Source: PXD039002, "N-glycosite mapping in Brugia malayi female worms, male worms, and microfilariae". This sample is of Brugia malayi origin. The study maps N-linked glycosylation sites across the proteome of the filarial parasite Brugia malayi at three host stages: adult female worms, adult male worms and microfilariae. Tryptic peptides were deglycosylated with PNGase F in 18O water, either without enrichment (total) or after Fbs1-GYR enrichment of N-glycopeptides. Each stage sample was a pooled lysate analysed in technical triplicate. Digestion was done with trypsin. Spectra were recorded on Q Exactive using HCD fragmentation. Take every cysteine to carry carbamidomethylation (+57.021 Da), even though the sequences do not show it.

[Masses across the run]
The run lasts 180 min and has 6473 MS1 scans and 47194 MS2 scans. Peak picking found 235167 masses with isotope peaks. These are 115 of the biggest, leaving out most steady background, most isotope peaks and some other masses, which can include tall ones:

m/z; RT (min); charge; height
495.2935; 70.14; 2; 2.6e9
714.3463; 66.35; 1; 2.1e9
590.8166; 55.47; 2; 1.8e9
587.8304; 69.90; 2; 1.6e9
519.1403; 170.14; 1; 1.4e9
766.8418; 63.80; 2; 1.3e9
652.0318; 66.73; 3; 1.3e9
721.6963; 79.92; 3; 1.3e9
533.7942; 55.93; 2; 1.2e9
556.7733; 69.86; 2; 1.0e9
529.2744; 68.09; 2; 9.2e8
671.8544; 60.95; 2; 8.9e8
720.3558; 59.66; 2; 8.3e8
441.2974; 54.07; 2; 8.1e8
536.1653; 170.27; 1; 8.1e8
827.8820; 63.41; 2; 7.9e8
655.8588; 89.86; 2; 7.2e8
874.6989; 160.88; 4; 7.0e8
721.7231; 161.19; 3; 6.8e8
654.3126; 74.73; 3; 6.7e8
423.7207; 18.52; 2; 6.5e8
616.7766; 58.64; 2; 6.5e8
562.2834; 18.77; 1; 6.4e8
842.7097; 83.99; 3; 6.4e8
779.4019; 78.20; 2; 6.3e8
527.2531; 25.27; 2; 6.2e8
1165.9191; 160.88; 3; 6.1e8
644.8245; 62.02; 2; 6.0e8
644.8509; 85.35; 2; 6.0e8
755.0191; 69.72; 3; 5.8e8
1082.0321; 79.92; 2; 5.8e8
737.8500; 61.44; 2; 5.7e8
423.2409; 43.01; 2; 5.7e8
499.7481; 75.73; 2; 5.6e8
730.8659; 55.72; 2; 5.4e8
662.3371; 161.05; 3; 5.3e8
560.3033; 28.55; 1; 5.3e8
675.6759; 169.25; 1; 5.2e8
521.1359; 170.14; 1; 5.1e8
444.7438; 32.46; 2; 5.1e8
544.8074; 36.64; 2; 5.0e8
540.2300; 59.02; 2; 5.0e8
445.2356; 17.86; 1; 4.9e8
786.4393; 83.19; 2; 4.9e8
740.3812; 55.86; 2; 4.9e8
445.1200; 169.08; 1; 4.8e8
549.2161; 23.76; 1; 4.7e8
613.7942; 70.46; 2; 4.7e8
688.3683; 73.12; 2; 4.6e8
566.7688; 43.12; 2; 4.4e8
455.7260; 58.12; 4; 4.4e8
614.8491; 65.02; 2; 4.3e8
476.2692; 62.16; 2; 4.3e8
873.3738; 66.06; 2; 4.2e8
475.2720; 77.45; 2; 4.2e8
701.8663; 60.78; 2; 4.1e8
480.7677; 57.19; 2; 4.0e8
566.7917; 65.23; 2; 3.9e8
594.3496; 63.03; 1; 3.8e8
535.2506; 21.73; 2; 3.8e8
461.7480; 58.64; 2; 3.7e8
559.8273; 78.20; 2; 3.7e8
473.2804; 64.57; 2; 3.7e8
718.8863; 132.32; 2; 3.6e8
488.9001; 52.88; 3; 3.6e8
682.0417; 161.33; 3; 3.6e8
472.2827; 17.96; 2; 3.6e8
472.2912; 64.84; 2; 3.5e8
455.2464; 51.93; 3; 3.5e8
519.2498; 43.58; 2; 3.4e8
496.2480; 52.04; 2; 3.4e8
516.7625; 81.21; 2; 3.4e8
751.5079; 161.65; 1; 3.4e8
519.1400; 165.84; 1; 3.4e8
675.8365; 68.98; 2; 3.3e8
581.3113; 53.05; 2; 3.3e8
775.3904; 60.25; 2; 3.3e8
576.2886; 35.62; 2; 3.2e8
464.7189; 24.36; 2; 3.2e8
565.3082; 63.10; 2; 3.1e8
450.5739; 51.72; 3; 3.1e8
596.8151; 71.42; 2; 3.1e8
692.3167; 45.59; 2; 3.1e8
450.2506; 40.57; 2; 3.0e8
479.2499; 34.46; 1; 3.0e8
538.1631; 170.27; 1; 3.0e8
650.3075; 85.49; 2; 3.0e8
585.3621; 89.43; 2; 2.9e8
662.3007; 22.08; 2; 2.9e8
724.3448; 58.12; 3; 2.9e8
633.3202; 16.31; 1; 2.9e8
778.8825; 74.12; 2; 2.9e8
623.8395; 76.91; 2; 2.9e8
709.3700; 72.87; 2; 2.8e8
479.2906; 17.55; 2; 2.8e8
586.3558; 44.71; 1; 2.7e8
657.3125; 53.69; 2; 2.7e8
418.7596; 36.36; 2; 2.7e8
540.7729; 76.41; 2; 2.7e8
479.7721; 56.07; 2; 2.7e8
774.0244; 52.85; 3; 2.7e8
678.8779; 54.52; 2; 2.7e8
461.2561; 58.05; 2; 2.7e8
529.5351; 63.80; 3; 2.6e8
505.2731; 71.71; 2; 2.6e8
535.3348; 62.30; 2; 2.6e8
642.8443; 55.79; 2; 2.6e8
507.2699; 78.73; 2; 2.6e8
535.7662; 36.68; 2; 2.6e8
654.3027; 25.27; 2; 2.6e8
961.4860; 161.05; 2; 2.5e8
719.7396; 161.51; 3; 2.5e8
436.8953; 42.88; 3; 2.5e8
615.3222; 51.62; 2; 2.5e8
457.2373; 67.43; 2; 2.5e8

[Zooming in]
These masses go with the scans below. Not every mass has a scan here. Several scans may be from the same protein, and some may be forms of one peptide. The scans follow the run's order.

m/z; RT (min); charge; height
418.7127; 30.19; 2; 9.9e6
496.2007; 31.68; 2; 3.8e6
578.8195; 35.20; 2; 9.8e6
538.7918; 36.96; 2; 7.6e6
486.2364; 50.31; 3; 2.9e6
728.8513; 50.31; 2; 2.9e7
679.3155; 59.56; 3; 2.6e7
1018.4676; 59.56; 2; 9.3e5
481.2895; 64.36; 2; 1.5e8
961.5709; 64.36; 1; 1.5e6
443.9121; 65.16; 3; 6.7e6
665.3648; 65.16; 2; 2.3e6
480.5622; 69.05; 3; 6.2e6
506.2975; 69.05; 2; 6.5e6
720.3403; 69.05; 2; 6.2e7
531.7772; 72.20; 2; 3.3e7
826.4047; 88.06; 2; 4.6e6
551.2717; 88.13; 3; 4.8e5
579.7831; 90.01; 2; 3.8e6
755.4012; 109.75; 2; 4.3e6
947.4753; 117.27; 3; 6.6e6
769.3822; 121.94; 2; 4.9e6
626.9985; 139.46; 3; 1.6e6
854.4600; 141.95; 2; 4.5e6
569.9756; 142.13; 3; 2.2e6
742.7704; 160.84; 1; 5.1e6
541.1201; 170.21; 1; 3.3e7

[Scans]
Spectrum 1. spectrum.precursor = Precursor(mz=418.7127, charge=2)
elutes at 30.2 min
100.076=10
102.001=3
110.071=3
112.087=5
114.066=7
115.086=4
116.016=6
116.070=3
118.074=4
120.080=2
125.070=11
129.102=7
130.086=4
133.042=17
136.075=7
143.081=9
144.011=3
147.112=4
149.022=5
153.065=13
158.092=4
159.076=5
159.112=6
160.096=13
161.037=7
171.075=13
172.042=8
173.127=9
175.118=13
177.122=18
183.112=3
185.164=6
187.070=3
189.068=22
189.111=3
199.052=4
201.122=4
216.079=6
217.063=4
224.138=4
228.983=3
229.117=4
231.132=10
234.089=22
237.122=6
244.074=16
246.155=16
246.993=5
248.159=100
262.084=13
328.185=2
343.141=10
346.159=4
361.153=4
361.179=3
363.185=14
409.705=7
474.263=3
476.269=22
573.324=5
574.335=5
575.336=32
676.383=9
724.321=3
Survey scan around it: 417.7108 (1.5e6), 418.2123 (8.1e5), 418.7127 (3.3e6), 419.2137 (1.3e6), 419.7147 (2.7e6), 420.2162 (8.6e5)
Proposed peptide: CTVIDAR at M+2
Confidence in the match: 99%
Peak identities:
  112.087 R-NH3 immonium
  133.042 a1
  158.092 y1-NH3
  175.118 y1
  234.089 a2
  244.074 b2-H2O
  246.155 y2
  262.084 b2
  328.185 int VID
  343.141 b3-H2O
  361.153 b3
  361.179 y3
  474.263 y4
  573.324 y5

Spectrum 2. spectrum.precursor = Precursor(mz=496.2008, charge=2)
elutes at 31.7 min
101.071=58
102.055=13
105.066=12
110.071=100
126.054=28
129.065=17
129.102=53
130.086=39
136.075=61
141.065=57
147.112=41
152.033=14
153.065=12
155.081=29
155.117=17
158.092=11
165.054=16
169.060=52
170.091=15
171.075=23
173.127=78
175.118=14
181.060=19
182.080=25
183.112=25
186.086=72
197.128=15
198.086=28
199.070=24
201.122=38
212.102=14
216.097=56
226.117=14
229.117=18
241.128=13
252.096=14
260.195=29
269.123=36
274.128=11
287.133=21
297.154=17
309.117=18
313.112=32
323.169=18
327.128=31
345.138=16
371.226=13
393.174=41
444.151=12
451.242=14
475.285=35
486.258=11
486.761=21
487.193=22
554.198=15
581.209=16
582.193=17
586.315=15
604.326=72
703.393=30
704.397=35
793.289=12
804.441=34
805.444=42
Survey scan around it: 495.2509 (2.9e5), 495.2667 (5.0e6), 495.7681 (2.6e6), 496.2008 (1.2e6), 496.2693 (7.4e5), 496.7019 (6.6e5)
Proposed peptide: QSDMHPGGY
Confidence in the match: 90%
Peak identities:
  101.071 a1
  110.071 H immonium
  136.075 Y immonium
  182.080 y1
  198.086 b2-H2O
  199.070 b2-NH3
  212.102 int PGG
  216.097 b2
  313.112 b3-H2O
  393.174 y4
  444.151 b4-H2O
  487.193 precursor-H2O 2+
  581.209 b5-H2O
  582.193 b5-NH3
  793.289 b8-NH3

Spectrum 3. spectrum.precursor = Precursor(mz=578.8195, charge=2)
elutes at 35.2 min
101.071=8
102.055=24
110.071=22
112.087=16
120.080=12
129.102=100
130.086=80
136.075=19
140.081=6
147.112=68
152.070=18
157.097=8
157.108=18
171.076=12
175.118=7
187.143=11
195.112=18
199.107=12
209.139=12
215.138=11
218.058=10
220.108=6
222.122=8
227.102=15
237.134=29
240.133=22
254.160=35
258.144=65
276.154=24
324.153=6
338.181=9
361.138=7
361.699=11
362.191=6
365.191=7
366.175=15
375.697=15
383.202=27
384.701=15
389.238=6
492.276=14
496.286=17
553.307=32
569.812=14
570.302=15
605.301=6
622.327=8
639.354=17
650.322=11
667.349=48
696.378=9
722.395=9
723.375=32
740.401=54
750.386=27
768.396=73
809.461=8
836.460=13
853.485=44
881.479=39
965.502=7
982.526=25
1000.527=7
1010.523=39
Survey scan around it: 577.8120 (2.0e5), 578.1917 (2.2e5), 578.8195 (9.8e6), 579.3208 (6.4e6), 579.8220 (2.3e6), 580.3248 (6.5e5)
Proposed peptide: RPELGNTLEK
Confidence in the match: 99%
Peak identities:
  102.055 E immonium
  112.087 R-NH3 immonium
  129.102 y1-H2O
  130.086 y1-NH3
  147.112 y1
  187.143 int TL-CO
  199.107 int PE-CO
  215.138 int TL
  227.102 int PE
  237.134 b2-NH3
  254.160 b2
  258.144 y2-H2O
  276.154 y2
  365.191 b3-H2O
  366.175 b3-NH3
  375.697 b7-H2O 2+
  383.202 b3
  384.701 b7 2+
  389.238 y3
  496.286 b4
  553.307 b5
  569.812 precursor-H2O 2+
  570.302 precursor-NH3 2+
  639.354 a6
  650.322 b6-NH3
  667.349 b6
  740.401 a7
  750.386 b7-H2O
  768.396 b7
  853.485 a8
  881.479 b8
  982.526 a9
  1000.527 y9
  1010.523 b9

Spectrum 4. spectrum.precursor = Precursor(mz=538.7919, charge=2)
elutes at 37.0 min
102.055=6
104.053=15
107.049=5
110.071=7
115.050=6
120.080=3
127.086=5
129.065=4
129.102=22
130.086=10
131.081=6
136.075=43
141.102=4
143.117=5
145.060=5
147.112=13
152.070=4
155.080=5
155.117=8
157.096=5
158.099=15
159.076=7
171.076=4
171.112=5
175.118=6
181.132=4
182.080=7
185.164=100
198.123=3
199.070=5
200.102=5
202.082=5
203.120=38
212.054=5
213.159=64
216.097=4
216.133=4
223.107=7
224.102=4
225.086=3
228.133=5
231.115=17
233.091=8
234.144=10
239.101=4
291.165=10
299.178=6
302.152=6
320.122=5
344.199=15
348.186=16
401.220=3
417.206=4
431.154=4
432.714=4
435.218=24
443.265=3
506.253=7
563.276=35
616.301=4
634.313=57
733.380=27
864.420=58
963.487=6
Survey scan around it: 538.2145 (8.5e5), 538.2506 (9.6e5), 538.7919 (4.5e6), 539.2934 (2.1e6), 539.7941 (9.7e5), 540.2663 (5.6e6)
Proposed peptide: IVMVAGASGGSK
Confidence in the match: 99%
Peak identities:
  104.053 M immonium
  115.050 int GG
  129.065 int AG
  129.102 y1-H2O
  130.086 y1-NH3
  131.081 int AS-CO
  143.117 int VA-CO
  145.060 int SG
  147.112 y1
  159.076 int AS
  171.112 int VA
  185.164 a2
  200.102 int AGA
  202.082 int SGG
  203.120 int VM-CO
  213.159 b2
  216.097 int GAS
  216.133 y2-H2O
  228.133 int VAG
  231.115 int VM
  234.144 y2
  291.165 y3
  302.152 int MVA
  344.199 b3
  348.186 y4
  401.220 int VMVA
  417.206 y5-H2O
  432.714 y10 2+
  435.218 y5
  443.265 b4
  506.253 y6
  563.276 y7
  616.301 y8-H2O
  634.313 y8
  733.380 y9
  864.420 y10
  963.487 y11

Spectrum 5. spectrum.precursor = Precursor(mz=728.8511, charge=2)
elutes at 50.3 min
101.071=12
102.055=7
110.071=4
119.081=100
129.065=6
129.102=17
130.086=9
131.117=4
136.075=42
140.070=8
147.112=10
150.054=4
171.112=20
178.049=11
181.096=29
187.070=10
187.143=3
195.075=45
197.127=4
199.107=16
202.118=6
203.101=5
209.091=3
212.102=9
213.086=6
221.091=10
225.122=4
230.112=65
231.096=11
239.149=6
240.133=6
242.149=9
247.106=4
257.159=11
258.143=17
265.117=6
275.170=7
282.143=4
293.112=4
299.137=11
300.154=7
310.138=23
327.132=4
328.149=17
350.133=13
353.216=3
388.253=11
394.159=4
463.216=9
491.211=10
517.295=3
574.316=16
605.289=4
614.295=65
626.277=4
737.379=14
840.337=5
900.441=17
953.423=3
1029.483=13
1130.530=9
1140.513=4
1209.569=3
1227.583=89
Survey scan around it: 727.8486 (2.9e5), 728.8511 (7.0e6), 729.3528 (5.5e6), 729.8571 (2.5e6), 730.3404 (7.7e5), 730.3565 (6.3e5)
Proposed peptide: TQPTEYYGELQK
Confidence in the match: 99%
Peak identities:
  101.071 Q immonium
  102.055 E immonium
  129.102 y1-H2O
  130.086 y1-NH3
  136.075 Y immonium
  147.112 y1
  171.112 int PT-CO
  181.096 int PT-H2O
  187.070 int GE
  199.107 int PT
  202.118 a2
  203.101 int TE-CO
  212.102 b2-H2O
  213.086 b2-NH3
  221.091 int YG
  230.112 b2
  231.096 int TE
  242.149 int LQ
  257.159 y2-H2O
  258.143 y2-NH3
  265.117 int EY-CO
  275.170 y2
  282.143 int GEL-H2O
  293.112 int EY
  299.137 int YY-CO
  300.154 int GEL
  310.138 b3-NH3
  327.132 int YY
  328.149 int PTE
  350.133 int YGE
  388.253 y3
  394.159 int TEY
  463.216 int YGEL
  491.211 int PTEY
  517.295 y4
  574.316 y5
  605.289 y10-H2O 2+
  614.295 y10 2+
  737.379 y6
  900.441 y7
  1029.483 y8
  1130.530 y9
  1209.569 y10-H2O
  1227.583 y10

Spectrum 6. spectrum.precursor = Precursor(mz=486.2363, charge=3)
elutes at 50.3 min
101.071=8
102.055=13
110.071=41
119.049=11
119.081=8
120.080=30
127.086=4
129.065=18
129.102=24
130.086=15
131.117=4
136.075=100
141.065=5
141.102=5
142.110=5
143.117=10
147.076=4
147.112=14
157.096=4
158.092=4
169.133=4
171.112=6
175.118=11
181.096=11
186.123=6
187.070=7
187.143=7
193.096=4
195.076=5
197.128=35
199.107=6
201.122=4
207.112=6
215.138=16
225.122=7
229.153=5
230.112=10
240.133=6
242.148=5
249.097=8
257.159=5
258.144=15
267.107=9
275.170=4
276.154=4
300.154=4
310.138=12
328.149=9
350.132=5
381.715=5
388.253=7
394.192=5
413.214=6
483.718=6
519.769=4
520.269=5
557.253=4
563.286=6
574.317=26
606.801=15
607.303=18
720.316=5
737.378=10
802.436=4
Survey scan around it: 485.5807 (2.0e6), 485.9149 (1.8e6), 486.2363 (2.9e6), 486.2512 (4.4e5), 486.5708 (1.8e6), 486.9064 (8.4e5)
The same neutral mass as scan 5, in a different charge state and at about the same time. Shared peaks include scan 5's b2, y1, y2, y3, y5 and y6.
Proposed peptide: TQPTEYYGELQK
Confidence in the match: 99%
Peak identities:
  101.071 Q immonium
  102.055 E immonium
  129.102 y1-H2O
  130.086 y1-NH3
  136.075 Y immonium
  147.112 y1
  230.112 b2
  257.159 y2-H2O
  258.144 y2-NH3
  275.170 y2
  300.154 int GEL
  310.138 b3-NH3
  328.149 int PTE
  350.132 int YGE
  388.253 y3
  557.253 b5
  574.317 y5
  720.316 b6
  737.378 y6

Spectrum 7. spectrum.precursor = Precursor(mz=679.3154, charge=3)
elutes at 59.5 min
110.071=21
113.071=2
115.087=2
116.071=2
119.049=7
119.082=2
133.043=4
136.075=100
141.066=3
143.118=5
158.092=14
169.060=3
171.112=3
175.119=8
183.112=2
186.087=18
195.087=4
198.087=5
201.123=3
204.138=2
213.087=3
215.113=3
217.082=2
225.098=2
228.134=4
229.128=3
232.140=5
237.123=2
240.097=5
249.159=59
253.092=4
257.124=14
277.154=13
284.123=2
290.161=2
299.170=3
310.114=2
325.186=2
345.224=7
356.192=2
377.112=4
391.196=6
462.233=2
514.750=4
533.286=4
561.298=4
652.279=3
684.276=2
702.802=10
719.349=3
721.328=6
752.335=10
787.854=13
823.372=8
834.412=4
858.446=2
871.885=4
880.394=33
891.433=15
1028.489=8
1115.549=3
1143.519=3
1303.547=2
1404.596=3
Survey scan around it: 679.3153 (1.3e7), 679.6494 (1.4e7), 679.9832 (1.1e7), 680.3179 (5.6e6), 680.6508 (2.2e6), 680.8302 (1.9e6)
Proposed peptide: YINAAVTCDHGLCSEIGR
Confidence in the match: 99%
Peak identities:
  110.071 H immonium
  133.043 C(cam) immonium
  136.075 Y immonium
  143.118 int AV-CO
  158.092 y1-NH3
  171.112 int AV
  175.119 y1
  183.112 int VT-H2O
  186.087 int NA
  195.087 int HG
  201.123 int VT
  215.113 y2-NH3
  217.082 int SE
  225.098 int DH-CO
  228.134 int IN
  232.140 y2
  249.159 a2
  253.092 int DH
  257.124 int NAA
  277.154 b2
  299.170 int INA
  310.114 int DHG
  345.224 y3
  356.192 int NAAV
  377.112 int TCD
  391.196 b3
  462.233 b4
  514.750 y9 2+
  561.298 y5
  652.279 y11 2+
  702.802 y12 2+
  721.328 y6
  752.335 y13 2+
  787.854 y14 2+
  823.372 y15 2+
  834.412 y7
  871.885 y16-NH3 2+
  880.394 y16 2+
  891.433 y8
  1028.489 y9
  1143.519 y10
  1303.547 y11
  1404.596 y12

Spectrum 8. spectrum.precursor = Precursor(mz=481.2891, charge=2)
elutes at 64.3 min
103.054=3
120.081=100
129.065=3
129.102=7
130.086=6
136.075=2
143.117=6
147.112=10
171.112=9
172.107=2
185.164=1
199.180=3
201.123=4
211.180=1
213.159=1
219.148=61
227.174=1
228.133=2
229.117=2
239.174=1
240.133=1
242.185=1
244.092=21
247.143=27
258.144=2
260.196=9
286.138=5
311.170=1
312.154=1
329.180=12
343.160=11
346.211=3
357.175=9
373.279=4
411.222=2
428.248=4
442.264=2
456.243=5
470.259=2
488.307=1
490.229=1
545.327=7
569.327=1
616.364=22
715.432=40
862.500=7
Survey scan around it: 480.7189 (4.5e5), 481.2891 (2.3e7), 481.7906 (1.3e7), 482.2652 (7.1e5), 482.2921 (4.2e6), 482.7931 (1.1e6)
Proposed peptide: VFVAGDIIK
Confidence in the match: 99%
Peak identities:
  120.081 F immonium
  129.065 int AG
  129.102 y1-H2O
  130.086 y1-NH3
  143.117 int VA-CO
  147.112 y1
  171.112 int VA
  199.180 int II-CO
  201.123 int DI-CO
  219.148 a2
  227.174 int II
  228.133 int VAG
  229.117 int DI
  242.185 y2-H2O
  244.092 int AGD
  247.143 b2
  260.196 y2
  286.138 int GDI
  343.160 int VAGD
  346.211 b3
  357.175 int AGDI
  373.279 y3
  488.307 y4
  545.327 y5
  616.364 y6
  715.432 y7
  862.500 y8

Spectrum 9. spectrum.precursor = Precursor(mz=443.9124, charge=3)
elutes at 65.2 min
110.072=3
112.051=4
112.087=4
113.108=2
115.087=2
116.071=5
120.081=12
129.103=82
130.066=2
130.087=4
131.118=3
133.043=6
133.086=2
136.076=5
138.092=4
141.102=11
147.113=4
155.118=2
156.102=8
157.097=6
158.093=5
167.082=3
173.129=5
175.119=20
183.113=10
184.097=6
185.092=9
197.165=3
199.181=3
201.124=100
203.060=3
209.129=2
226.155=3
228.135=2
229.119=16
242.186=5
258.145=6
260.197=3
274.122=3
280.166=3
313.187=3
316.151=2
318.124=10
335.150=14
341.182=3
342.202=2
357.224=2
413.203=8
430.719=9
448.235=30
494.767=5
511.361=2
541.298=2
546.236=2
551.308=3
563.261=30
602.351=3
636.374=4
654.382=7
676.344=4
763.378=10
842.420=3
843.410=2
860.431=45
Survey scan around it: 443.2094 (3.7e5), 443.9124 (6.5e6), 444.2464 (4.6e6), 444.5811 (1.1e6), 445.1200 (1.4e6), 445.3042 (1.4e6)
Proposed peptide: DLIKPSIDLCR
Confidence in the match: 99%
Peak identities:
  112.087 R-NH3 immonium
  133.043 C(cam) immonium
  157.097 int PS-CO
  158.093 y1-NH3
  167.082 int PS-H2O
  175.119 y1
  185.092 int PS
  201.124 a2
  226.155 int KP
  229.119 b2
  242.186 int IK
  274.122 int LC
  313.187 int KPS
  316.151 int SID
  318.124 y2-NH3
  335.150 y2
  342.202 b3
  413.203 int PSID
  430.719 y7 2+
  448.235 y3
  494.767 y8 2+
  546.236 y4-NH3
  551.308 y9 2+
  563.261 y4
  636.374 b6-H2O
  654.382 b6
  676.344 y5
  763.378 y6
  842.420 y7-H2O
  843.410 y7-NH3
  860.431 y7

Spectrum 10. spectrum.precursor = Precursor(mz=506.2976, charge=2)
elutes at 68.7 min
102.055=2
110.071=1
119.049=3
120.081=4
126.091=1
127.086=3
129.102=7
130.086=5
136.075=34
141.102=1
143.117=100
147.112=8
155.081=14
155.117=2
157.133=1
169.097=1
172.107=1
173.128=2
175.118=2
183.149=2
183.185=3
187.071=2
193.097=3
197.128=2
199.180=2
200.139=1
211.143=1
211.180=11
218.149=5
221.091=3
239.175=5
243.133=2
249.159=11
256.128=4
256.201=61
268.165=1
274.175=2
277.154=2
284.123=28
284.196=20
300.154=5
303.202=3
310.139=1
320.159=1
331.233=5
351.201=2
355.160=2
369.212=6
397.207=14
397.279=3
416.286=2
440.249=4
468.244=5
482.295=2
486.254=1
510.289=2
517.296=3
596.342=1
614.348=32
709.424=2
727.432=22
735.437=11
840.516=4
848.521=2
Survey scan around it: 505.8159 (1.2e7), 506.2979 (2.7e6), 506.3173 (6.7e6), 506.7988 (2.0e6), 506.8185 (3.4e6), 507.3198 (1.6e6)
Proposed peptide: YLGYVLGVK
Confidence in the match: 99%
Peak identities:
  129.102 y1-H2O
  130.086 y1-NH3
  136.075 Y immonium
  147.112 y1
  249.159 a2
  277.154 b2
  303.202 y3
  416.286 y4
  735.437 y7
  848.521 y8

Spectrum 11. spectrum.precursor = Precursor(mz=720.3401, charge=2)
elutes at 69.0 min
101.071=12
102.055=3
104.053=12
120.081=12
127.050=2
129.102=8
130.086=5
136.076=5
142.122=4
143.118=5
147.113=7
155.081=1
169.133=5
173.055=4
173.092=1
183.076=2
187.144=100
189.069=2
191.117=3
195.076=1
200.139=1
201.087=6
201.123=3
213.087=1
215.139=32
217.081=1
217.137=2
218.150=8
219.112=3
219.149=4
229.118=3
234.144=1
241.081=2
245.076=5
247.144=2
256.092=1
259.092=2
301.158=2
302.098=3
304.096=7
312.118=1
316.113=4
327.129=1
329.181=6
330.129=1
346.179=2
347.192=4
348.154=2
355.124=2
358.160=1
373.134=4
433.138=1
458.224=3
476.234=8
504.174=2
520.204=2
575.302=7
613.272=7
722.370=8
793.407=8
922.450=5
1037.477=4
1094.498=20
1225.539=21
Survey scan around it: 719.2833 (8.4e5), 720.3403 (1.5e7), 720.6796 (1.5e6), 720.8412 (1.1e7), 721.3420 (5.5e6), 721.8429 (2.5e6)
Proposed peptide: TLMGDEAFVEEAK
Confidence in the match: 99%
Peak identities:
  102.055 E immonium
  104.053 M immonium
  120.081 F immonium
  129.102 y1-H2O
  130.086 y1-NH3
  147.113 y1
  173.055 int GD
  173.092 int EA-CO
  183.076 int EA-H2O
  187.144 a2
  189.069 int MG
  191.117 int AF-CO
  200.139 y2-H2O
  201.087 int EA
  201.123 y2-NH3
  215.139 b2
  217.081 int DE-CO
  218.150 y2
  219.112 int AF
  219.149 int FV-CO
  229.118 int VE
  241.081 int EE-H2O
  245.076 int DE
  247.144 int FV
  259.092 int EE
  302.098 int GDE
  304.096 int MGD
  312.118 int EEA-H2O
  316.113 int DEA
  329.181 y3-H2O
  330.129 int EEA
  346.179 b3
  347.192 y3
  348.154 int EAF
  358.160 int VEE
  373.134 int GDEA
  433.138 int MGDE
  458.224 y4-H2O
  476.234 y4
  575.302 y5
  613.272 y11 2+
  722.370 y6
  793.407 y7
  922.450 y8
  1037.477 y9
  1094.498 y10
  1225.539 y11

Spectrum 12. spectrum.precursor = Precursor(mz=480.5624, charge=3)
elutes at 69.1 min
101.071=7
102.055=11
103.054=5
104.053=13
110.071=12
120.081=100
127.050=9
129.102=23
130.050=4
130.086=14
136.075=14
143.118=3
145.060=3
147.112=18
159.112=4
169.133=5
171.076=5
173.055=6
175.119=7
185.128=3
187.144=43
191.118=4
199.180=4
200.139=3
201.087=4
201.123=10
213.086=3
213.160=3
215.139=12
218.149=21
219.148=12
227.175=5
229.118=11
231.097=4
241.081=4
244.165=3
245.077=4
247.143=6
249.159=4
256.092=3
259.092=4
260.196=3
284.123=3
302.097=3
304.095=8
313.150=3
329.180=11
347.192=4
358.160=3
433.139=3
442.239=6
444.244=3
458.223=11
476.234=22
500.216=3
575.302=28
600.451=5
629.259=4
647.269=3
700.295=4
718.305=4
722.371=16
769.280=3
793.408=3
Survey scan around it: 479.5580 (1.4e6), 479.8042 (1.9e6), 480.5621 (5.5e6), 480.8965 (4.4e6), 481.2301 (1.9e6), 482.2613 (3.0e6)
Same neutral mass as scan 11, in a different charge state and at about the same time. Recurring here: that scan's b2, y1, y2, y3, y4, y5, y6 and y7.
Proposed peptide: TLMGDEAFVEEAK
Confidence in the match: 99%
Peak identities:
  102.055 E immonium
  104.053 M immonium
  120.081 F immonium
  129.102 y1-H2O
  130.086 y1-NH3
  145.060 int GD-CO
  147.112 y1
  173.055 int GD
  187.144 a2
  200.139 y2-H2O
  201.087 int EA
  201.123 y2-NH3
  215.139 b2
  218.149 y2
  219.148 int FV-CO
  229.118 int VE
  231.097 int EE-CO
  241.081 int EE-H2O
  245.077 int DE
  247.143 int FV
  259.092 int EE
  302.097 int GDE
  304.095 int MGD
  329.180 y3-H2O
  347.192 y3
  358.160 int VEE
  433.139 int MGDE
  458.223 y4-H2O
  476.234 y4
  500.216 b5-H2O
  575.302 y5
  629.259 b6-H2O
  647.269 b6
  700.295 b7-H2O
  718.305 b7
  722.371 y6
  793.408 y7

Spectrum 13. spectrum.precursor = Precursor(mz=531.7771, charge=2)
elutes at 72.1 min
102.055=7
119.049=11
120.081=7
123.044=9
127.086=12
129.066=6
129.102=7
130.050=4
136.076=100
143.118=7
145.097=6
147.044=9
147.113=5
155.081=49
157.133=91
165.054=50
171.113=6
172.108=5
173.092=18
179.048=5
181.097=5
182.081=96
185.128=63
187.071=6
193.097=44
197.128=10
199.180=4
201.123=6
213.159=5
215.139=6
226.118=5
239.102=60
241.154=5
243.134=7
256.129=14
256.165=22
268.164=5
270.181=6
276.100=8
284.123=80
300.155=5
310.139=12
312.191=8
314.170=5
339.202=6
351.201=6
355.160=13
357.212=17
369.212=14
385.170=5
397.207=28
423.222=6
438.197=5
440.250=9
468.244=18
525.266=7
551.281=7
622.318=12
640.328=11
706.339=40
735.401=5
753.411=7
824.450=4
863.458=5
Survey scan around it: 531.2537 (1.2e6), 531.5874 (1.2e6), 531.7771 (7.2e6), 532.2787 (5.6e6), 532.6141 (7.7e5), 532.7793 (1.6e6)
Proposed peptide: AIATPGEIAGY
Confidence in the match: 99%
Peak identities:
  102.055 E immonium
  127.086 int PG-CO
  129.066 int AG
  136.076 Y immonium
  145.097 int AT-CO
  155.081 int PG
  157.133 a2
  173.092 int AT
  182.081 y1
  185.128 b2
  187.071 int GE
  215.139 int EI-CO
  239.102 y2
  243.134 int EI
  256.129 int TPG
  256.165 b3
  284.123 int PGE
  300.155 int GEI
  310.139 y3
  314.170 int EIA
  339.202 b4-H2O
  357.212 b4
  385.170 int TPGE
  397.207 int PGEI
  423.222 y4
  468.244 int PGEIA
  525.266 int PGEIAG
  622.318 b7-H2O
  640.328 b7
  706.339 y7
  735.401 b8-H2O
  753.411 b8
  824.450 b9
  863.458 b10-H2O

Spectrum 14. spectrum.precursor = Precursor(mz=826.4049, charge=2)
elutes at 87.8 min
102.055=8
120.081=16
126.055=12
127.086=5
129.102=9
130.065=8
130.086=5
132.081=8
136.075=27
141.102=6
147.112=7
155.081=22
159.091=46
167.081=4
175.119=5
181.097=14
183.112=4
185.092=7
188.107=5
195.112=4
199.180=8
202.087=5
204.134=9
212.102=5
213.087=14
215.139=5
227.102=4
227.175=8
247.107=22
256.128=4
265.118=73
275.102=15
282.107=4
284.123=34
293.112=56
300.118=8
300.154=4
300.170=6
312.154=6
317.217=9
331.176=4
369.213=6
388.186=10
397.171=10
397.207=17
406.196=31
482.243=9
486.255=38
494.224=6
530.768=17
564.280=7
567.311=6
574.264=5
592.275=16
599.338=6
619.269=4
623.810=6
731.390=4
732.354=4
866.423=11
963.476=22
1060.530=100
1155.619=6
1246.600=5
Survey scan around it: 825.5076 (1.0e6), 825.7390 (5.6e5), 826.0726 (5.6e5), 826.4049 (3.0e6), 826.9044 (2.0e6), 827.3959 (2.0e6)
Proposed peptide: EYLWPPPSDSYLGK
Confidence in the match: 99%
Peak identities:
  102.055 a1
  129.102 y1-H2O
  130.086 y1-NH3
  136.075 Y immonium
  147.112 y1
  159.091 W immonium
  167.081 int PS-H2O
  185.092 int PS
  195.112 int PP
  204.134 y2
  265.118 a2
  275.102 b2-H2O
  282.107 int PSD-H2O
  293.112 b2
  300.118 int PSD
  300.170 int LW
  317.217 y3
  388.186 b3-H2O
  397.171 int PPSD
  406.196 b3
  482.243 y9 2+
  494.224 int PPPSD
  530.768 y10 2+
  564.280 a4
  567.311 y5
  574.264 b4-H2O
  592.275 b4
  623.810 y11 2+
  866.423 y8
  963.476 y9
  1060.530 y10
  1246.600 y11

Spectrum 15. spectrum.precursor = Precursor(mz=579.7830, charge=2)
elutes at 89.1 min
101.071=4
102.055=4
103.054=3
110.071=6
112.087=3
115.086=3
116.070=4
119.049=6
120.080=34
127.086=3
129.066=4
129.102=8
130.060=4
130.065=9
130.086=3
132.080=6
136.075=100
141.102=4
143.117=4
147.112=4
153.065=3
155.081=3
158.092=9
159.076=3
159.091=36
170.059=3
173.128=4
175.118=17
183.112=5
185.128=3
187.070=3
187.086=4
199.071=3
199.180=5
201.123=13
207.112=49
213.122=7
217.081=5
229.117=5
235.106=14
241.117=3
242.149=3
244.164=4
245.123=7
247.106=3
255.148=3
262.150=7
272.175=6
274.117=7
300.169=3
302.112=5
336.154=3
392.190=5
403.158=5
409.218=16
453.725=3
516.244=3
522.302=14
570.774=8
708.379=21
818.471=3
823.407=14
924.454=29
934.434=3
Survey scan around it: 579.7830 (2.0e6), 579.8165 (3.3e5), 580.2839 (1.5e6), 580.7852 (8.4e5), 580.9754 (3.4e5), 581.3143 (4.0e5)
Proposed peptide: AYTDWIFSR
Confidence in the match: 99%
Peak identities:
  112.087 R-NH3 immonium
  120.080 F immonium
  136.075 Y immonium
  158.092 y1-NH3
  159.091 W immonium
  175.118 y1
  199.071 int TD-H2O
  207.112 a2
  217.081 int TD
  235.106 b2
  245.123 y2-NH3
  262.150 y2
  272.175 int WI-CO
  274.117 int DW-CO
  300.169 int WI
  302.112 int DW
  336.154 b3
  392.190 y3-NH3
  403.158 int TDW
  409.218 y3
  453.725 y7-H2O 2+
  516.244 int TDWI
  522.302 y4
  570.774 precursor-H2O 2+
  708.379 y5
  823.407 y6
  924.454 y7

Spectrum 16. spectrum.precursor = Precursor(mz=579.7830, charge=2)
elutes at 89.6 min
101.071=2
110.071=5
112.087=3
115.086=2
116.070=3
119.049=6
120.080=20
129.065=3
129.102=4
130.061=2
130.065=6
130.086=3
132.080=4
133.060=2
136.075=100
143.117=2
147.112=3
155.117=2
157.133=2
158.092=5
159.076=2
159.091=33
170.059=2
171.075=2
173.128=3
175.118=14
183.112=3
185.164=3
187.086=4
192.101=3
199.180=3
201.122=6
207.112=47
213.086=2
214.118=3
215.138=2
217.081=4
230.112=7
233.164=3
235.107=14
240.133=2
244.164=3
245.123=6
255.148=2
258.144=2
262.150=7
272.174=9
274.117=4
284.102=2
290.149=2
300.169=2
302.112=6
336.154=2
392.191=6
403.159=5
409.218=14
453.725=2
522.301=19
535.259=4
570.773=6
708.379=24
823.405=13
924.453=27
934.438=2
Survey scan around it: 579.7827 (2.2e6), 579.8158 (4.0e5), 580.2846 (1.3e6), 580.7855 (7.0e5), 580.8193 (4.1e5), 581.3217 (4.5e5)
Same precursor as scan 15. The peaks in common include scan 15's b3, y1, y2, y3, y4, y5, y6 and y7.
Proposed peptide: AYTDWIFSR
Confidence in the match: 99%
Peak identities:
  112.087 R-NH3 immonium
  120.080 F immonium
  136.075 Y immonium
  158.092 y1-NH3
  159.091 W immonium
  175.118 y1
  207.112 a2
  217.081 int TD
  235.107 b2
  245.123 y2-NH3
  262.150 y2
  272.174 int WI-CO
  274.117 int DW-CO
  300.169 int WI
  302.112 int DW
  336.154 b3
  392.191 y3-NH3
  403.159 int TDW
  409.218 y3
  453.725 y7-H2O 2+
  522.301 y4
  535.259 y8-H2O 2+
  570.773 precursor-H2O 2+
  708.379 y5
  823.405 y6
  924.453 y7

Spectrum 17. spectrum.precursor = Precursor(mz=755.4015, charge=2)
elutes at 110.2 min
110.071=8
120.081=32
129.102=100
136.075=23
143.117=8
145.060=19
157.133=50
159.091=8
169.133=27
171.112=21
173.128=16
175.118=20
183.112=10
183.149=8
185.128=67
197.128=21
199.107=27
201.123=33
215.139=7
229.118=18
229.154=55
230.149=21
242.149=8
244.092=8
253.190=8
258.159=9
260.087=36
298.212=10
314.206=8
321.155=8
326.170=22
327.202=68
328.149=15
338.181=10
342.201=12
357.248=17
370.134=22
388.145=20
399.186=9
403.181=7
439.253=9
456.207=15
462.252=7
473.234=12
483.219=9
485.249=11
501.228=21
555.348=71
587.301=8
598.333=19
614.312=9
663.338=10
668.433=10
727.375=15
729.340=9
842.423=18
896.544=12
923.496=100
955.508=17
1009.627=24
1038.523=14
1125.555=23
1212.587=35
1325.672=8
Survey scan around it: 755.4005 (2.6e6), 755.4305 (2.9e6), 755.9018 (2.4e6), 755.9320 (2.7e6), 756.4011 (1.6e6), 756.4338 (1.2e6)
Proposed peptide: LALSSDPVELFYR
Confidence in the match: 99%
Peak identities:
  120.081 F immonium
  136.075 Y immonium
  157.133 a2
  175.118 y1
  185.128 b2
  298.212 b3
  321.155 y2-NH3
  326.170 int PVE
  338.181 y2
  342.201 int VEL
  399.186 int SDPV
  403.181 int LSSD
  439.253 int PVEL
  462.252 y7 2+
  485.249 y3
  587.301 b6
  598.333 y4
  663.338 y11 2+
  727.375 y5
  923.496 y7
  1038.523 y8
  1125.555 y9
  1212.587 y10
  1325.672 y11

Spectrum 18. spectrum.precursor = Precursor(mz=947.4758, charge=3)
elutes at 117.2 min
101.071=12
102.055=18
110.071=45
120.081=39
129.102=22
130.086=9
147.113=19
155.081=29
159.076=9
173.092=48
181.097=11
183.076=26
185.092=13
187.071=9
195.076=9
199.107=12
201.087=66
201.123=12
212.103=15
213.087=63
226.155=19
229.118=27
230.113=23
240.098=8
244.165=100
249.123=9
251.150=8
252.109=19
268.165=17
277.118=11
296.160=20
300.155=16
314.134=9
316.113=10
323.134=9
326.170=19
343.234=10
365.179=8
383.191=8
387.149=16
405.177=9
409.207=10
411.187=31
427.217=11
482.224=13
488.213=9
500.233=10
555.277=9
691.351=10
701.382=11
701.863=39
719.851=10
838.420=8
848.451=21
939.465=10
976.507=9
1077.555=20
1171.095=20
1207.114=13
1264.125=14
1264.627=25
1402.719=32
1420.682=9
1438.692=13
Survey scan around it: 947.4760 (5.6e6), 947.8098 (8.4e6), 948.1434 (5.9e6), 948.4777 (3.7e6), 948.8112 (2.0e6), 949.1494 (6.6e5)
Proposed peptide: EAIDAPTLHNQFTPDITQFEQTVPK
Confidence in the match: 90%
Peak identities:
  101.071 Q immonium
  102.055 a1
  110.071 H immonium
  120.081 F immonium
  129.102 y1-H2O
  130.086 y1-NH3
  147.113 y1
  159.076 int DA-CO
  173.092 a2
  181.097 int PT-H2O
  183.076 b2-H2O
  185.092 int PD-CO
  187.071 int DA
  199.107 int PT
  201.087 b2
  201.123 int TV
  212.103 int TQ-H2O
  213.087 int PD
  226.155 y2-H2O
  229.118 int ID
  230.113 int TQ
  244.165 y2
  249.123 int FT
  251.150 int LH
  252.109 int HN
  277.118 int FE
  296.160 b3-H2O
  300.155 int AID
  314.134 int TPD
  326.170 int PDI
  343.234 y3
  405.177 int QFE
  411.187 b4-H2O
  427.217 int TPDI
  482.224 b5-H2O
  500.233 b5
  555.277 int PDITQ
  691.351 int PTLHNQ
  701.382 y6
  701.863 y12 2+
  719.851 b13 2+
  848.451 y7
  976.507 y8
  1077.555 y9
  1171.095 y20 2+
  1264.125 y22 2+
  1264.627 y22 2+ 13C
  1402.719 y12
  1420.682 b13-H2O
  1438.692 b13

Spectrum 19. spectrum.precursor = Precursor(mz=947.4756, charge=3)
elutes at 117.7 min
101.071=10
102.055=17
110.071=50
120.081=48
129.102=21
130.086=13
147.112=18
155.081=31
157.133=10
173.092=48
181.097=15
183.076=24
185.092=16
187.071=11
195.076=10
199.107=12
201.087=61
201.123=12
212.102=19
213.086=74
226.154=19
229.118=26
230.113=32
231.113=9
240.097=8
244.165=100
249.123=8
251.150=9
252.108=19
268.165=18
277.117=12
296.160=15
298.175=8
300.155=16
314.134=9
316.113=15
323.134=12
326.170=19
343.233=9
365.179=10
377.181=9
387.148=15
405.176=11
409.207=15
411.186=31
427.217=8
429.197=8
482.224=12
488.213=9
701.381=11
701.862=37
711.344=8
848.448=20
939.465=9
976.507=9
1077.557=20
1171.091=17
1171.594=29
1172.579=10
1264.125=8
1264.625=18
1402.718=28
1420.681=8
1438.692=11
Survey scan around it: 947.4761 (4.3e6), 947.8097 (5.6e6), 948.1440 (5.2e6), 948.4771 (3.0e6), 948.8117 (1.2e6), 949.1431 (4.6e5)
The same precursor as scan 18. Shared peaks include that scan's y6, y7, y8, y9, y12, y12 2+, y20 2+ and y22 2+.
Proposed peptide: EAIDAPTLHNQFTPDITQFEQTVPK
Confidence in the match: 99%
Peak identities:
  101.071 Q immonium
  102.055 a1
  110.071 H immonium
  120.081 F immonium
  129.102 y1-H2O
  130.086 y1-NH3
  147.112 y1
  173.092 a2
  181.097 int PT-H2O
  183.076 b2-H2O
  185.092 int PD-CO
  187.071 int DA
  199.107 int PT
  201.087 b2
  201.123 int TV
  212.102 int TQ-H2O
  213.086 int PD
  226.154 y2-H2O
  229.118 int ID
  230.113 int TQ
  231.113 int FT-H2O
  244.165 y2
  249.123 int FT
  251.150 int LH
  252.108 int HN
  277.117 int FE
  296.160 b3-H2O
  298.175 int TVP
  300.155 int AID
  314.134 int TPD
  326.170 int PDI
  343.233 y3
  377.181 int QFT
  405.176 int QFE
  411.186 b4-H2O
  427.217 int TPDI
  429.197 b4
  482.224 b5-H2O
  701.381 y6
  701.862 y12 2+
  848.448 y7
  976.507 y8
  1077.557 y9
  1171.091 y20 2+
  1171.594 y20 2+ 13C
  1264.125 y22 2+
  1264.625 y22 2+ 13C
  1402.718 y12
  1420.681 b13-H2O
  1438.692 b13

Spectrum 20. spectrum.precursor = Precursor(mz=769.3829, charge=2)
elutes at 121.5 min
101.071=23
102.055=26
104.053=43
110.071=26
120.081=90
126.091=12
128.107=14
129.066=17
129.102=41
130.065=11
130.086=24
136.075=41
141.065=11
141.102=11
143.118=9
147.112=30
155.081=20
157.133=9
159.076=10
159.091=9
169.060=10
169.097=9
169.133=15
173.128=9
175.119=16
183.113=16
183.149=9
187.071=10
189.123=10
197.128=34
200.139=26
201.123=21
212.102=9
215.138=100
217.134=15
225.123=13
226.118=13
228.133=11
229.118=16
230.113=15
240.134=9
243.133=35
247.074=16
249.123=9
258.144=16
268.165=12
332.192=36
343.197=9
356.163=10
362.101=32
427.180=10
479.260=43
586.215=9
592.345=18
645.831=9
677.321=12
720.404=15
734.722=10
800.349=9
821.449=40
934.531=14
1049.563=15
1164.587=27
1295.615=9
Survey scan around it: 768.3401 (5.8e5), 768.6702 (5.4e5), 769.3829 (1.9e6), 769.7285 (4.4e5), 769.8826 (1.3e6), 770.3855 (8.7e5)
Proposed peptide: ELMDDLTQIFGQK
Confidence in the match: 99%
Peak identities:
  101.071 Q immonium
  102.055 a1
  104.053 M immonium
  120.081 F immonium
  129.102 y1-H2O
  130.086 y1-NH3
  147.112 y1
  201.123 int DL-CO
  212.102 int TQ-H2O
  215.138 a2
  225.123 b2-H2O
  229.118 int DL
  230.113 int TQ
  243.133 b2
  247.074 int MD
  258.144 y2-NH3
  332.192 y3
  343.197 int LTQ
  356.163 b3-H2O
  362.101 int MDD
  479.260 y4
  586.215 b5-H2O
  592.345 y5
  720.404 y6
  800.349 b7-H2O
  821.449 y7
  934.531 y8
  1049.563 y9
  1164.587 y10
  1295.615 y11

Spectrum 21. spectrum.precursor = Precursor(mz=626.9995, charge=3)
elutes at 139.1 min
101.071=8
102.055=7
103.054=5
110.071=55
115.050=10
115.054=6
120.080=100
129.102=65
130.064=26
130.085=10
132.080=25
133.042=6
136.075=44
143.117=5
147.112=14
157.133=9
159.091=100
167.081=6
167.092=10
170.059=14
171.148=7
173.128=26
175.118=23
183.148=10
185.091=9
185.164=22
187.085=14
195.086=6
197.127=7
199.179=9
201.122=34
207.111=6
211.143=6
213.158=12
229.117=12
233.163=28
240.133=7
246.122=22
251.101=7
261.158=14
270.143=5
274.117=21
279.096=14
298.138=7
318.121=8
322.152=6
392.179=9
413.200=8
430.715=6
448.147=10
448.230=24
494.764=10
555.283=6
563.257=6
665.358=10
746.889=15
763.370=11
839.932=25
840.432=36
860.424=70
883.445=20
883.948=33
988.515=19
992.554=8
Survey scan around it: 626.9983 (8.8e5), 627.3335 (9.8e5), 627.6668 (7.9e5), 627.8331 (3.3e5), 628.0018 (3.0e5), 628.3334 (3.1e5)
Against scan 9, this peptide measures about 549.26 Da heavier. The peaks in common include that scan's y1, y3, y4, y6, y7, y7 2+ and y8 2+.
Proposed peptide: ISWYDLIKPSIDLCR
Confidence in the match: 99%
Peak identities:
  133.042 C(cam) immonium
  136.075 Y immonium
  159.091 W immonium
  173.128 a2
  175.118 y1
  201.122 b2
  318.121 y2-NH3
  392.179 int YDL
  413.200 int PSID
  430.715 y7 2+
  448.230 y3
  494.764 y8 2+
  563.257 y4
  665.358 y11 2+
  746.889 y12 2+
  763.370 y6
  839.932 y13 2+
  840.432 y13 2+ 13C
  860.424 y7
  883.445 y14 2+
  883.948 y14 2+ 13C
  988.515 y8

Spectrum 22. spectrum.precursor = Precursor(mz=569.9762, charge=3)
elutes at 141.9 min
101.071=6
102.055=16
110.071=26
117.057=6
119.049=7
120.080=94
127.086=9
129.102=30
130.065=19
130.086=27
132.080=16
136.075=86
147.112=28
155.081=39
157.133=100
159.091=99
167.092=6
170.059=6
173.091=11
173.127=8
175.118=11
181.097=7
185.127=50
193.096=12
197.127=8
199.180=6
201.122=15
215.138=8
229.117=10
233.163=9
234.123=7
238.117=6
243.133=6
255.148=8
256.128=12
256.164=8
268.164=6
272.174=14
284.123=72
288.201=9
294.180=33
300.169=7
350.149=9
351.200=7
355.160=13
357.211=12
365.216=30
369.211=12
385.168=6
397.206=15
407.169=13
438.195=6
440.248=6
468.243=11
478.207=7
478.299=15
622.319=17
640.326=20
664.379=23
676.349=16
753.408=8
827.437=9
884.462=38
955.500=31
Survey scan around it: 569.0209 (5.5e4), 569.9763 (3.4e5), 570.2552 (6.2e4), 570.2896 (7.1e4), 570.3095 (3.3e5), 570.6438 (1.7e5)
Compared with scan 13, this peptide measures about 645.37 Da heavier. The peaks in common include that scan's b2, b3, b4, b7 and b8. Shifted by that mass: scan 13's y1 to 827.437 (y6 here), y2 to 884.462 (y7 here), y3 to 955.500 (y8 here).
Proposed peptide: AIATPGEIAGYWLAFK
Confidence in the match: 99%
Peak identities:
  102.055 E immonium
  120.080 F immonium
  127.086 int PG-CO
  129.102 y1-H2O
  130.086 y1-NH3
  136.075 Y immonium
  147.112 y1
  155.081 int PG
  157.133 a2
  159.091 W immonium
  173.091 int AT
  185.127 b2
  215.138 int EI-CO
  238.117 int TPG-H2O
  243.133 int EI
  256.128 int TPG
  256.164 b3
  272.174 int WL-CO
  284.123 int PGE
  294.180 y2
  300.169 int WL
  350.149 int YW
  357.211 b4
  365.216 y3
  385.168 int TPGE
  397.206 int PGEI
  407.169 int GYW
  468.243 int PGEIA
  478.207 int AGYW
  478.299 y4
  622.319 b7-H2O
  640.326 b7
  664.379 y5
  676.349 y12 2+
  753.408 b8
  827.437 y6
  884.462 y7
  955.500 y8

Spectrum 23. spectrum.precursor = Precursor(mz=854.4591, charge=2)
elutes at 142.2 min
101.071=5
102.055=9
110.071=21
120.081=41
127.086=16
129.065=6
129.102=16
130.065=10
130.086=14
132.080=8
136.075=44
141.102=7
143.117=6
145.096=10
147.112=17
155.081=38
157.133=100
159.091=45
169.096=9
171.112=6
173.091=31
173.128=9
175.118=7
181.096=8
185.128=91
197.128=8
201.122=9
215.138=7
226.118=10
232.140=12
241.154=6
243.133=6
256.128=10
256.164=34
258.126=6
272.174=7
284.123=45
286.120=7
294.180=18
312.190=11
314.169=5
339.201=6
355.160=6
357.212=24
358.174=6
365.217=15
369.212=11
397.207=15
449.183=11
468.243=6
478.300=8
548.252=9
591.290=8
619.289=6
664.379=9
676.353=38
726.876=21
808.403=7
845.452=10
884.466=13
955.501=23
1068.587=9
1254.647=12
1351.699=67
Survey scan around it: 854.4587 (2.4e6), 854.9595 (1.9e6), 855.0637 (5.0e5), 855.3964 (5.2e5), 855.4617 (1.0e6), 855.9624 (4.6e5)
The same neutral mass as scan 22, in a different charge state and at about the same time. Shared peaks include scan 22's y1, y2, y3, y4, y5, y7, y8 and y12 2+.
Proposed peptide: AIATPGEIAGYWLAFK
Confidence in the match: 99%
Peak identities:
  101.071 int AG-CO
  102.055 E immonium
  120.081 F immonium
  127.086 int PG-CO
  129.065 int AG
  129.102 y1-H2O
  130.086 y1-NH3
  136.075 Y immonium
  145.096 int AT-CO
  147.112 y1
  155.081 int PG
  157.133 a2
  159.091 W immonium
  173.091 int AT
  185.128 b2
  215.138 int EI-CO
  243.133 int EI
  256.128 int TPG
  256.164 b3
  284.123 int PGE
  294.180 y2
  314.169 int EIA
  339.201 b4-H2O
  357.212 b4
  365.217 y3
  397.207 int PGEI
  468.243 int PGEIA
  478.300 y4
  664.379 y5
  676.353 y12 2+
  726.876 y13 2+
  845.452 precursor-H2O 2+
  884.466 y7
  955.501 y8
  1068.587 y9
  1254.647 y11
  1351.699 y12

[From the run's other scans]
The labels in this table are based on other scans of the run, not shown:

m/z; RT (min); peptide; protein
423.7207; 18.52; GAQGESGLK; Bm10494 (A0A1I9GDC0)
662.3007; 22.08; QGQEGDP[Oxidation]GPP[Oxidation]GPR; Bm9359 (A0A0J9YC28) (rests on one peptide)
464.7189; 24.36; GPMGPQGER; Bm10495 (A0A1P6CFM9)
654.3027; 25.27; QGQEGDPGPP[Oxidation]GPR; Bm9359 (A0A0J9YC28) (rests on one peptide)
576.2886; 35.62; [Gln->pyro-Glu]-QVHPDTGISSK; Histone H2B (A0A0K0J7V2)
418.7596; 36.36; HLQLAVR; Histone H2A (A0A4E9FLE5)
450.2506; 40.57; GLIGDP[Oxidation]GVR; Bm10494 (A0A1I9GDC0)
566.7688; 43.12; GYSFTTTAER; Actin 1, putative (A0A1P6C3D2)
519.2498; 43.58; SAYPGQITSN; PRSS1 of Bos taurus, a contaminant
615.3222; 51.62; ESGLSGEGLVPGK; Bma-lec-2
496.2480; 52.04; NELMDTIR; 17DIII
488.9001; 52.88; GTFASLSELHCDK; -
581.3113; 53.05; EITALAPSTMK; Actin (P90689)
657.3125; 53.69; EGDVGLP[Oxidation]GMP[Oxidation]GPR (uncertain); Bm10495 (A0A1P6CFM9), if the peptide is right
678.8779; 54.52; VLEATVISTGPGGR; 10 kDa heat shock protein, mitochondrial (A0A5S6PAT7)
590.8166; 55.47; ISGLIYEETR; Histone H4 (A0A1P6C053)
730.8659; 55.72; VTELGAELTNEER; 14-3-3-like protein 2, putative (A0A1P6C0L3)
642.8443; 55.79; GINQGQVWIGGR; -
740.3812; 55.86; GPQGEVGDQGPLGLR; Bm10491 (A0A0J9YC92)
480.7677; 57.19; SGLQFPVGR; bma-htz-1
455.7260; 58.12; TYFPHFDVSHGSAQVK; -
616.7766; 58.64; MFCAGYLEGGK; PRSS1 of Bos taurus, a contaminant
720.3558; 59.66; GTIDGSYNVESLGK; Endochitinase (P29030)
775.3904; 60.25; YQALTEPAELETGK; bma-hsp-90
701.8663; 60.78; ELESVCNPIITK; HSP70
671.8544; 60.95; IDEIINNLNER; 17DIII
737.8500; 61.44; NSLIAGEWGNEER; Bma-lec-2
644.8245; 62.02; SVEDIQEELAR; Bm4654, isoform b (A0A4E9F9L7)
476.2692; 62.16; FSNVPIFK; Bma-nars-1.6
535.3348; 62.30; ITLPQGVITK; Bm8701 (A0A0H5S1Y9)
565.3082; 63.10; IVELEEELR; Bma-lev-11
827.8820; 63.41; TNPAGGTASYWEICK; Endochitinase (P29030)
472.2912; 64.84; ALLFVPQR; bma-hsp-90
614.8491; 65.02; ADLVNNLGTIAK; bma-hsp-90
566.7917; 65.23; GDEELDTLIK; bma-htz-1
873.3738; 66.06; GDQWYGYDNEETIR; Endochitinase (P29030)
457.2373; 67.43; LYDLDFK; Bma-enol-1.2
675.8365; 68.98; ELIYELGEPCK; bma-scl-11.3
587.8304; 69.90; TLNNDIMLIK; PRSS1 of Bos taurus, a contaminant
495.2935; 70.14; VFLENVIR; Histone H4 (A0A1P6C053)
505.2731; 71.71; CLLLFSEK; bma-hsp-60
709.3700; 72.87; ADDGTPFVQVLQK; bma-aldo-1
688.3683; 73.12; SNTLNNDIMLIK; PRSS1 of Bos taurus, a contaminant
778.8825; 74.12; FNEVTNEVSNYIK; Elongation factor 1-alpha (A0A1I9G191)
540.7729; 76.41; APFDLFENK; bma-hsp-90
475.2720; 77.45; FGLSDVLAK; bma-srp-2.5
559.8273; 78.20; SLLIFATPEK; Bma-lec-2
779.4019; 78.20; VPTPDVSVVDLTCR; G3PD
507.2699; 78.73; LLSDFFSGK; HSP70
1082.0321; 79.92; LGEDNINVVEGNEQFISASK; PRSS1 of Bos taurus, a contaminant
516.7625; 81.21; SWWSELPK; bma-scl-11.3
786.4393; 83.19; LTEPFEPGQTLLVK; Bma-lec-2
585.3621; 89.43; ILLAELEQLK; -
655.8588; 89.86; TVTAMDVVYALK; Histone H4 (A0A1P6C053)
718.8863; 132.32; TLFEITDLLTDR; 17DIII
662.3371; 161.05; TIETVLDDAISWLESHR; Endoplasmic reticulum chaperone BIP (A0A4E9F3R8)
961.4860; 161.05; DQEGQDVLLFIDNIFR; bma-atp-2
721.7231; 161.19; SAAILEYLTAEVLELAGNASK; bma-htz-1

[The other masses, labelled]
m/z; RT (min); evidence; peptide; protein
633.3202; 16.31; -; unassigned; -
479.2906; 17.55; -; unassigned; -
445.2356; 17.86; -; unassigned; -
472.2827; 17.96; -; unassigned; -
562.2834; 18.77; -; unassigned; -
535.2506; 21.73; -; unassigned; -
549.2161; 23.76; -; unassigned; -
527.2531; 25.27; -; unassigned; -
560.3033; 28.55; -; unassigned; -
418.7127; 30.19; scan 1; CTVIDAR at M+2; Gamma-glutamyl transpeptidase (O97392)
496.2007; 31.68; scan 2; QSDMHPGGY; Gamma-glutamyl transpeptidase (O97392)
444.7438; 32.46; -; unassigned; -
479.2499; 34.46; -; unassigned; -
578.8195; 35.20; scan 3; RPELGNTLEK; Gamma-glutamyl transpeptidase (O97392)
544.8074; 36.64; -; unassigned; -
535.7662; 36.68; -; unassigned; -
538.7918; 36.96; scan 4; IVMVAGASGGSK; Gamma-glutamyl transpeptidase (O97392)
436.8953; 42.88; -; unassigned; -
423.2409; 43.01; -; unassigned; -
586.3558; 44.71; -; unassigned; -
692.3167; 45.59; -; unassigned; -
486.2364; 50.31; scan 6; TQPTEYYGELQK; Gamma-glutamyl transpeptidase (O97392)
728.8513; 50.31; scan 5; TQPTEYYGELQK; Gamma-glutamyl transpeptidase (O97392)
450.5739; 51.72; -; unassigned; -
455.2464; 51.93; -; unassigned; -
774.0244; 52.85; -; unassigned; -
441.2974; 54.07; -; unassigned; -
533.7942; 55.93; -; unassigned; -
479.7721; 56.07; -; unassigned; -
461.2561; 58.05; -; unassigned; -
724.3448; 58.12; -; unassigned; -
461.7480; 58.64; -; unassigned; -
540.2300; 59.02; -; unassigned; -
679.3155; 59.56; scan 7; YINAAVTCDHGLCSEIGR; Gamma-glutamyl transpeptidase (O97392)
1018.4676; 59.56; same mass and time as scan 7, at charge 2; YINAAVTCDHGLCSEIGR; Gamma-glutamyl transpeptidase (O97392)
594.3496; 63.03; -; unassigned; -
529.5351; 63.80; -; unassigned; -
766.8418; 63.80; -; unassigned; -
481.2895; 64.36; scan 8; VFVAGDIIK; Gamma-glutamyl transpeptidase (O97392)
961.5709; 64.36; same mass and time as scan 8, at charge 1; VFVAGDIIK; Gamma-glutamyl transpeptidase (O97392)
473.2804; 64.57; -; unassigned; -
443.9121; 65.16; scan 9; DLIKPSIDLCR; Gamma-glutamyl transpeptidase (O97392)
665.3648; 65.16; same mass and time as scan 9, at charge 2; DLIKPSIDLCR; Gamma-glutamyl transpeptidase (O97392)
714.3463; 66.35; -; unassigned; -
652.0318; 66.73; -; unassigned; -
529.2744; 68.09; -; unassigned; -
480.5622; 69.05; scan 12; TLMGDEAFVEEAK; Gamma-glutamyl transpeptidase (O97392)
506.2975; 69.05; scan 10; YLGYVLGVK; Gamma-glutamyl transpeptidase (O97392)
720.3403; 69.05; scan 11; TLMGDEAFVEEAK; Gamma-glutamyl transpeptidase (O97392)
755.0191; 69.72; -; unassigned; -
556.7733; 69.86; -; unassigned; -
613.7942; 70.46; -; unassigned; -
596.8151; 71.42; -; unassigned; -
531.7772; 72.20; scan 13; AIATPGEIAGY; Gamma-glutamyl transpeptidase (O97392)
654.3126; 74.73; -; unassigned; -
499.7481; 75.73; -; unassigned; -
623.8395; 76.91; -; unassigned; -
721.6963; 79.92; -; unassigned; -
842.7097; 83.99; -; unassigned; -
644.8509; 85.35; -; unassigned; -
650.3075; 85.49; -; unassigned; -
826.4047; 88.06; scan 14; EYLWPPPSDSYLGK; Gamma-glutamyl transpeptidase (O97392)
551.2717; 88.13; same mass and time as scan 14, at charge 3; EYLWPPPSDSYLGK; Gamma-glutamyl transpeptidase (O97392)
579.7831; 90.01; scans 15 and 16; AYTDWIFSR; Gamma-glutamyl transpeptidase (O97392)
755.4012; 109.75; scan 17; LALSSDPVELFYR; Gamma-glutamyl transpeptidase (O97392)
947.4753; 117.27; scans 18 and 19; EAIDAPTLHNQFTPDITQFEQTVPK; Gamma-glutamyl transpeptidase (O97392)
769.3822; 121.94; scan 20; ELMDDLTQIFGQK; Gamma-glutamyl transpeptidase (O97392)
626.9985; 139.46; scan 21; ISWYDLIKPSIDLCR; Gamma-glutamyl transpeptidase (O97392)
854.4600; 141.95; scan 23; AIATPGEIAGYWLAFK; Gamma-glutamyl transpeptidase (O97392)
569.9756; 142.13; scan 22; AIATPGEIAGYWLAFK; Gamma-glutamyl transpeptidase (O97392)
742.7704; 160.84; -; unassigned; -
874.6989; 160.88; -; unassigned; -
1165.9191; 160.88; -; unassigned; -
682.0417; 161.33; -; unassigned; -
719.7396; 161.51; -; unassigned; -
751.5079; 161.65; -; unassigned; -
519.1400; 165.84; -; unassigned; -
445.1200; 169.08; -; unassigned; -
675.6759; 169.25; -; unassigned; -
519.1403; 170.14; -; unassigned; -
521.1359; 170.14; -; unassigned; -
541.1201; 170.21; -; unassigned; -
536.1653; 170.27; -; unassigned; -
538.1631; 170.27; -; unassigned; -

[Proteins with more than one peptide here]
- Scans 1, 2, 3, 4, 5, 6, 7, 8, 9, 10, 11, 12, 13, 14, 15, 16, 17, 18, 19, 20, 21, 22 and 23: 18 peptides of Gamma-glutamyl transpeptidase (O97392). These scans cover residues 32-63, 109-115, 140-155, 162-176, 184-192, 213-244, 344-356, 366-374, 379-390, 482-493, 514-551 and 582-590 of its 590 residues.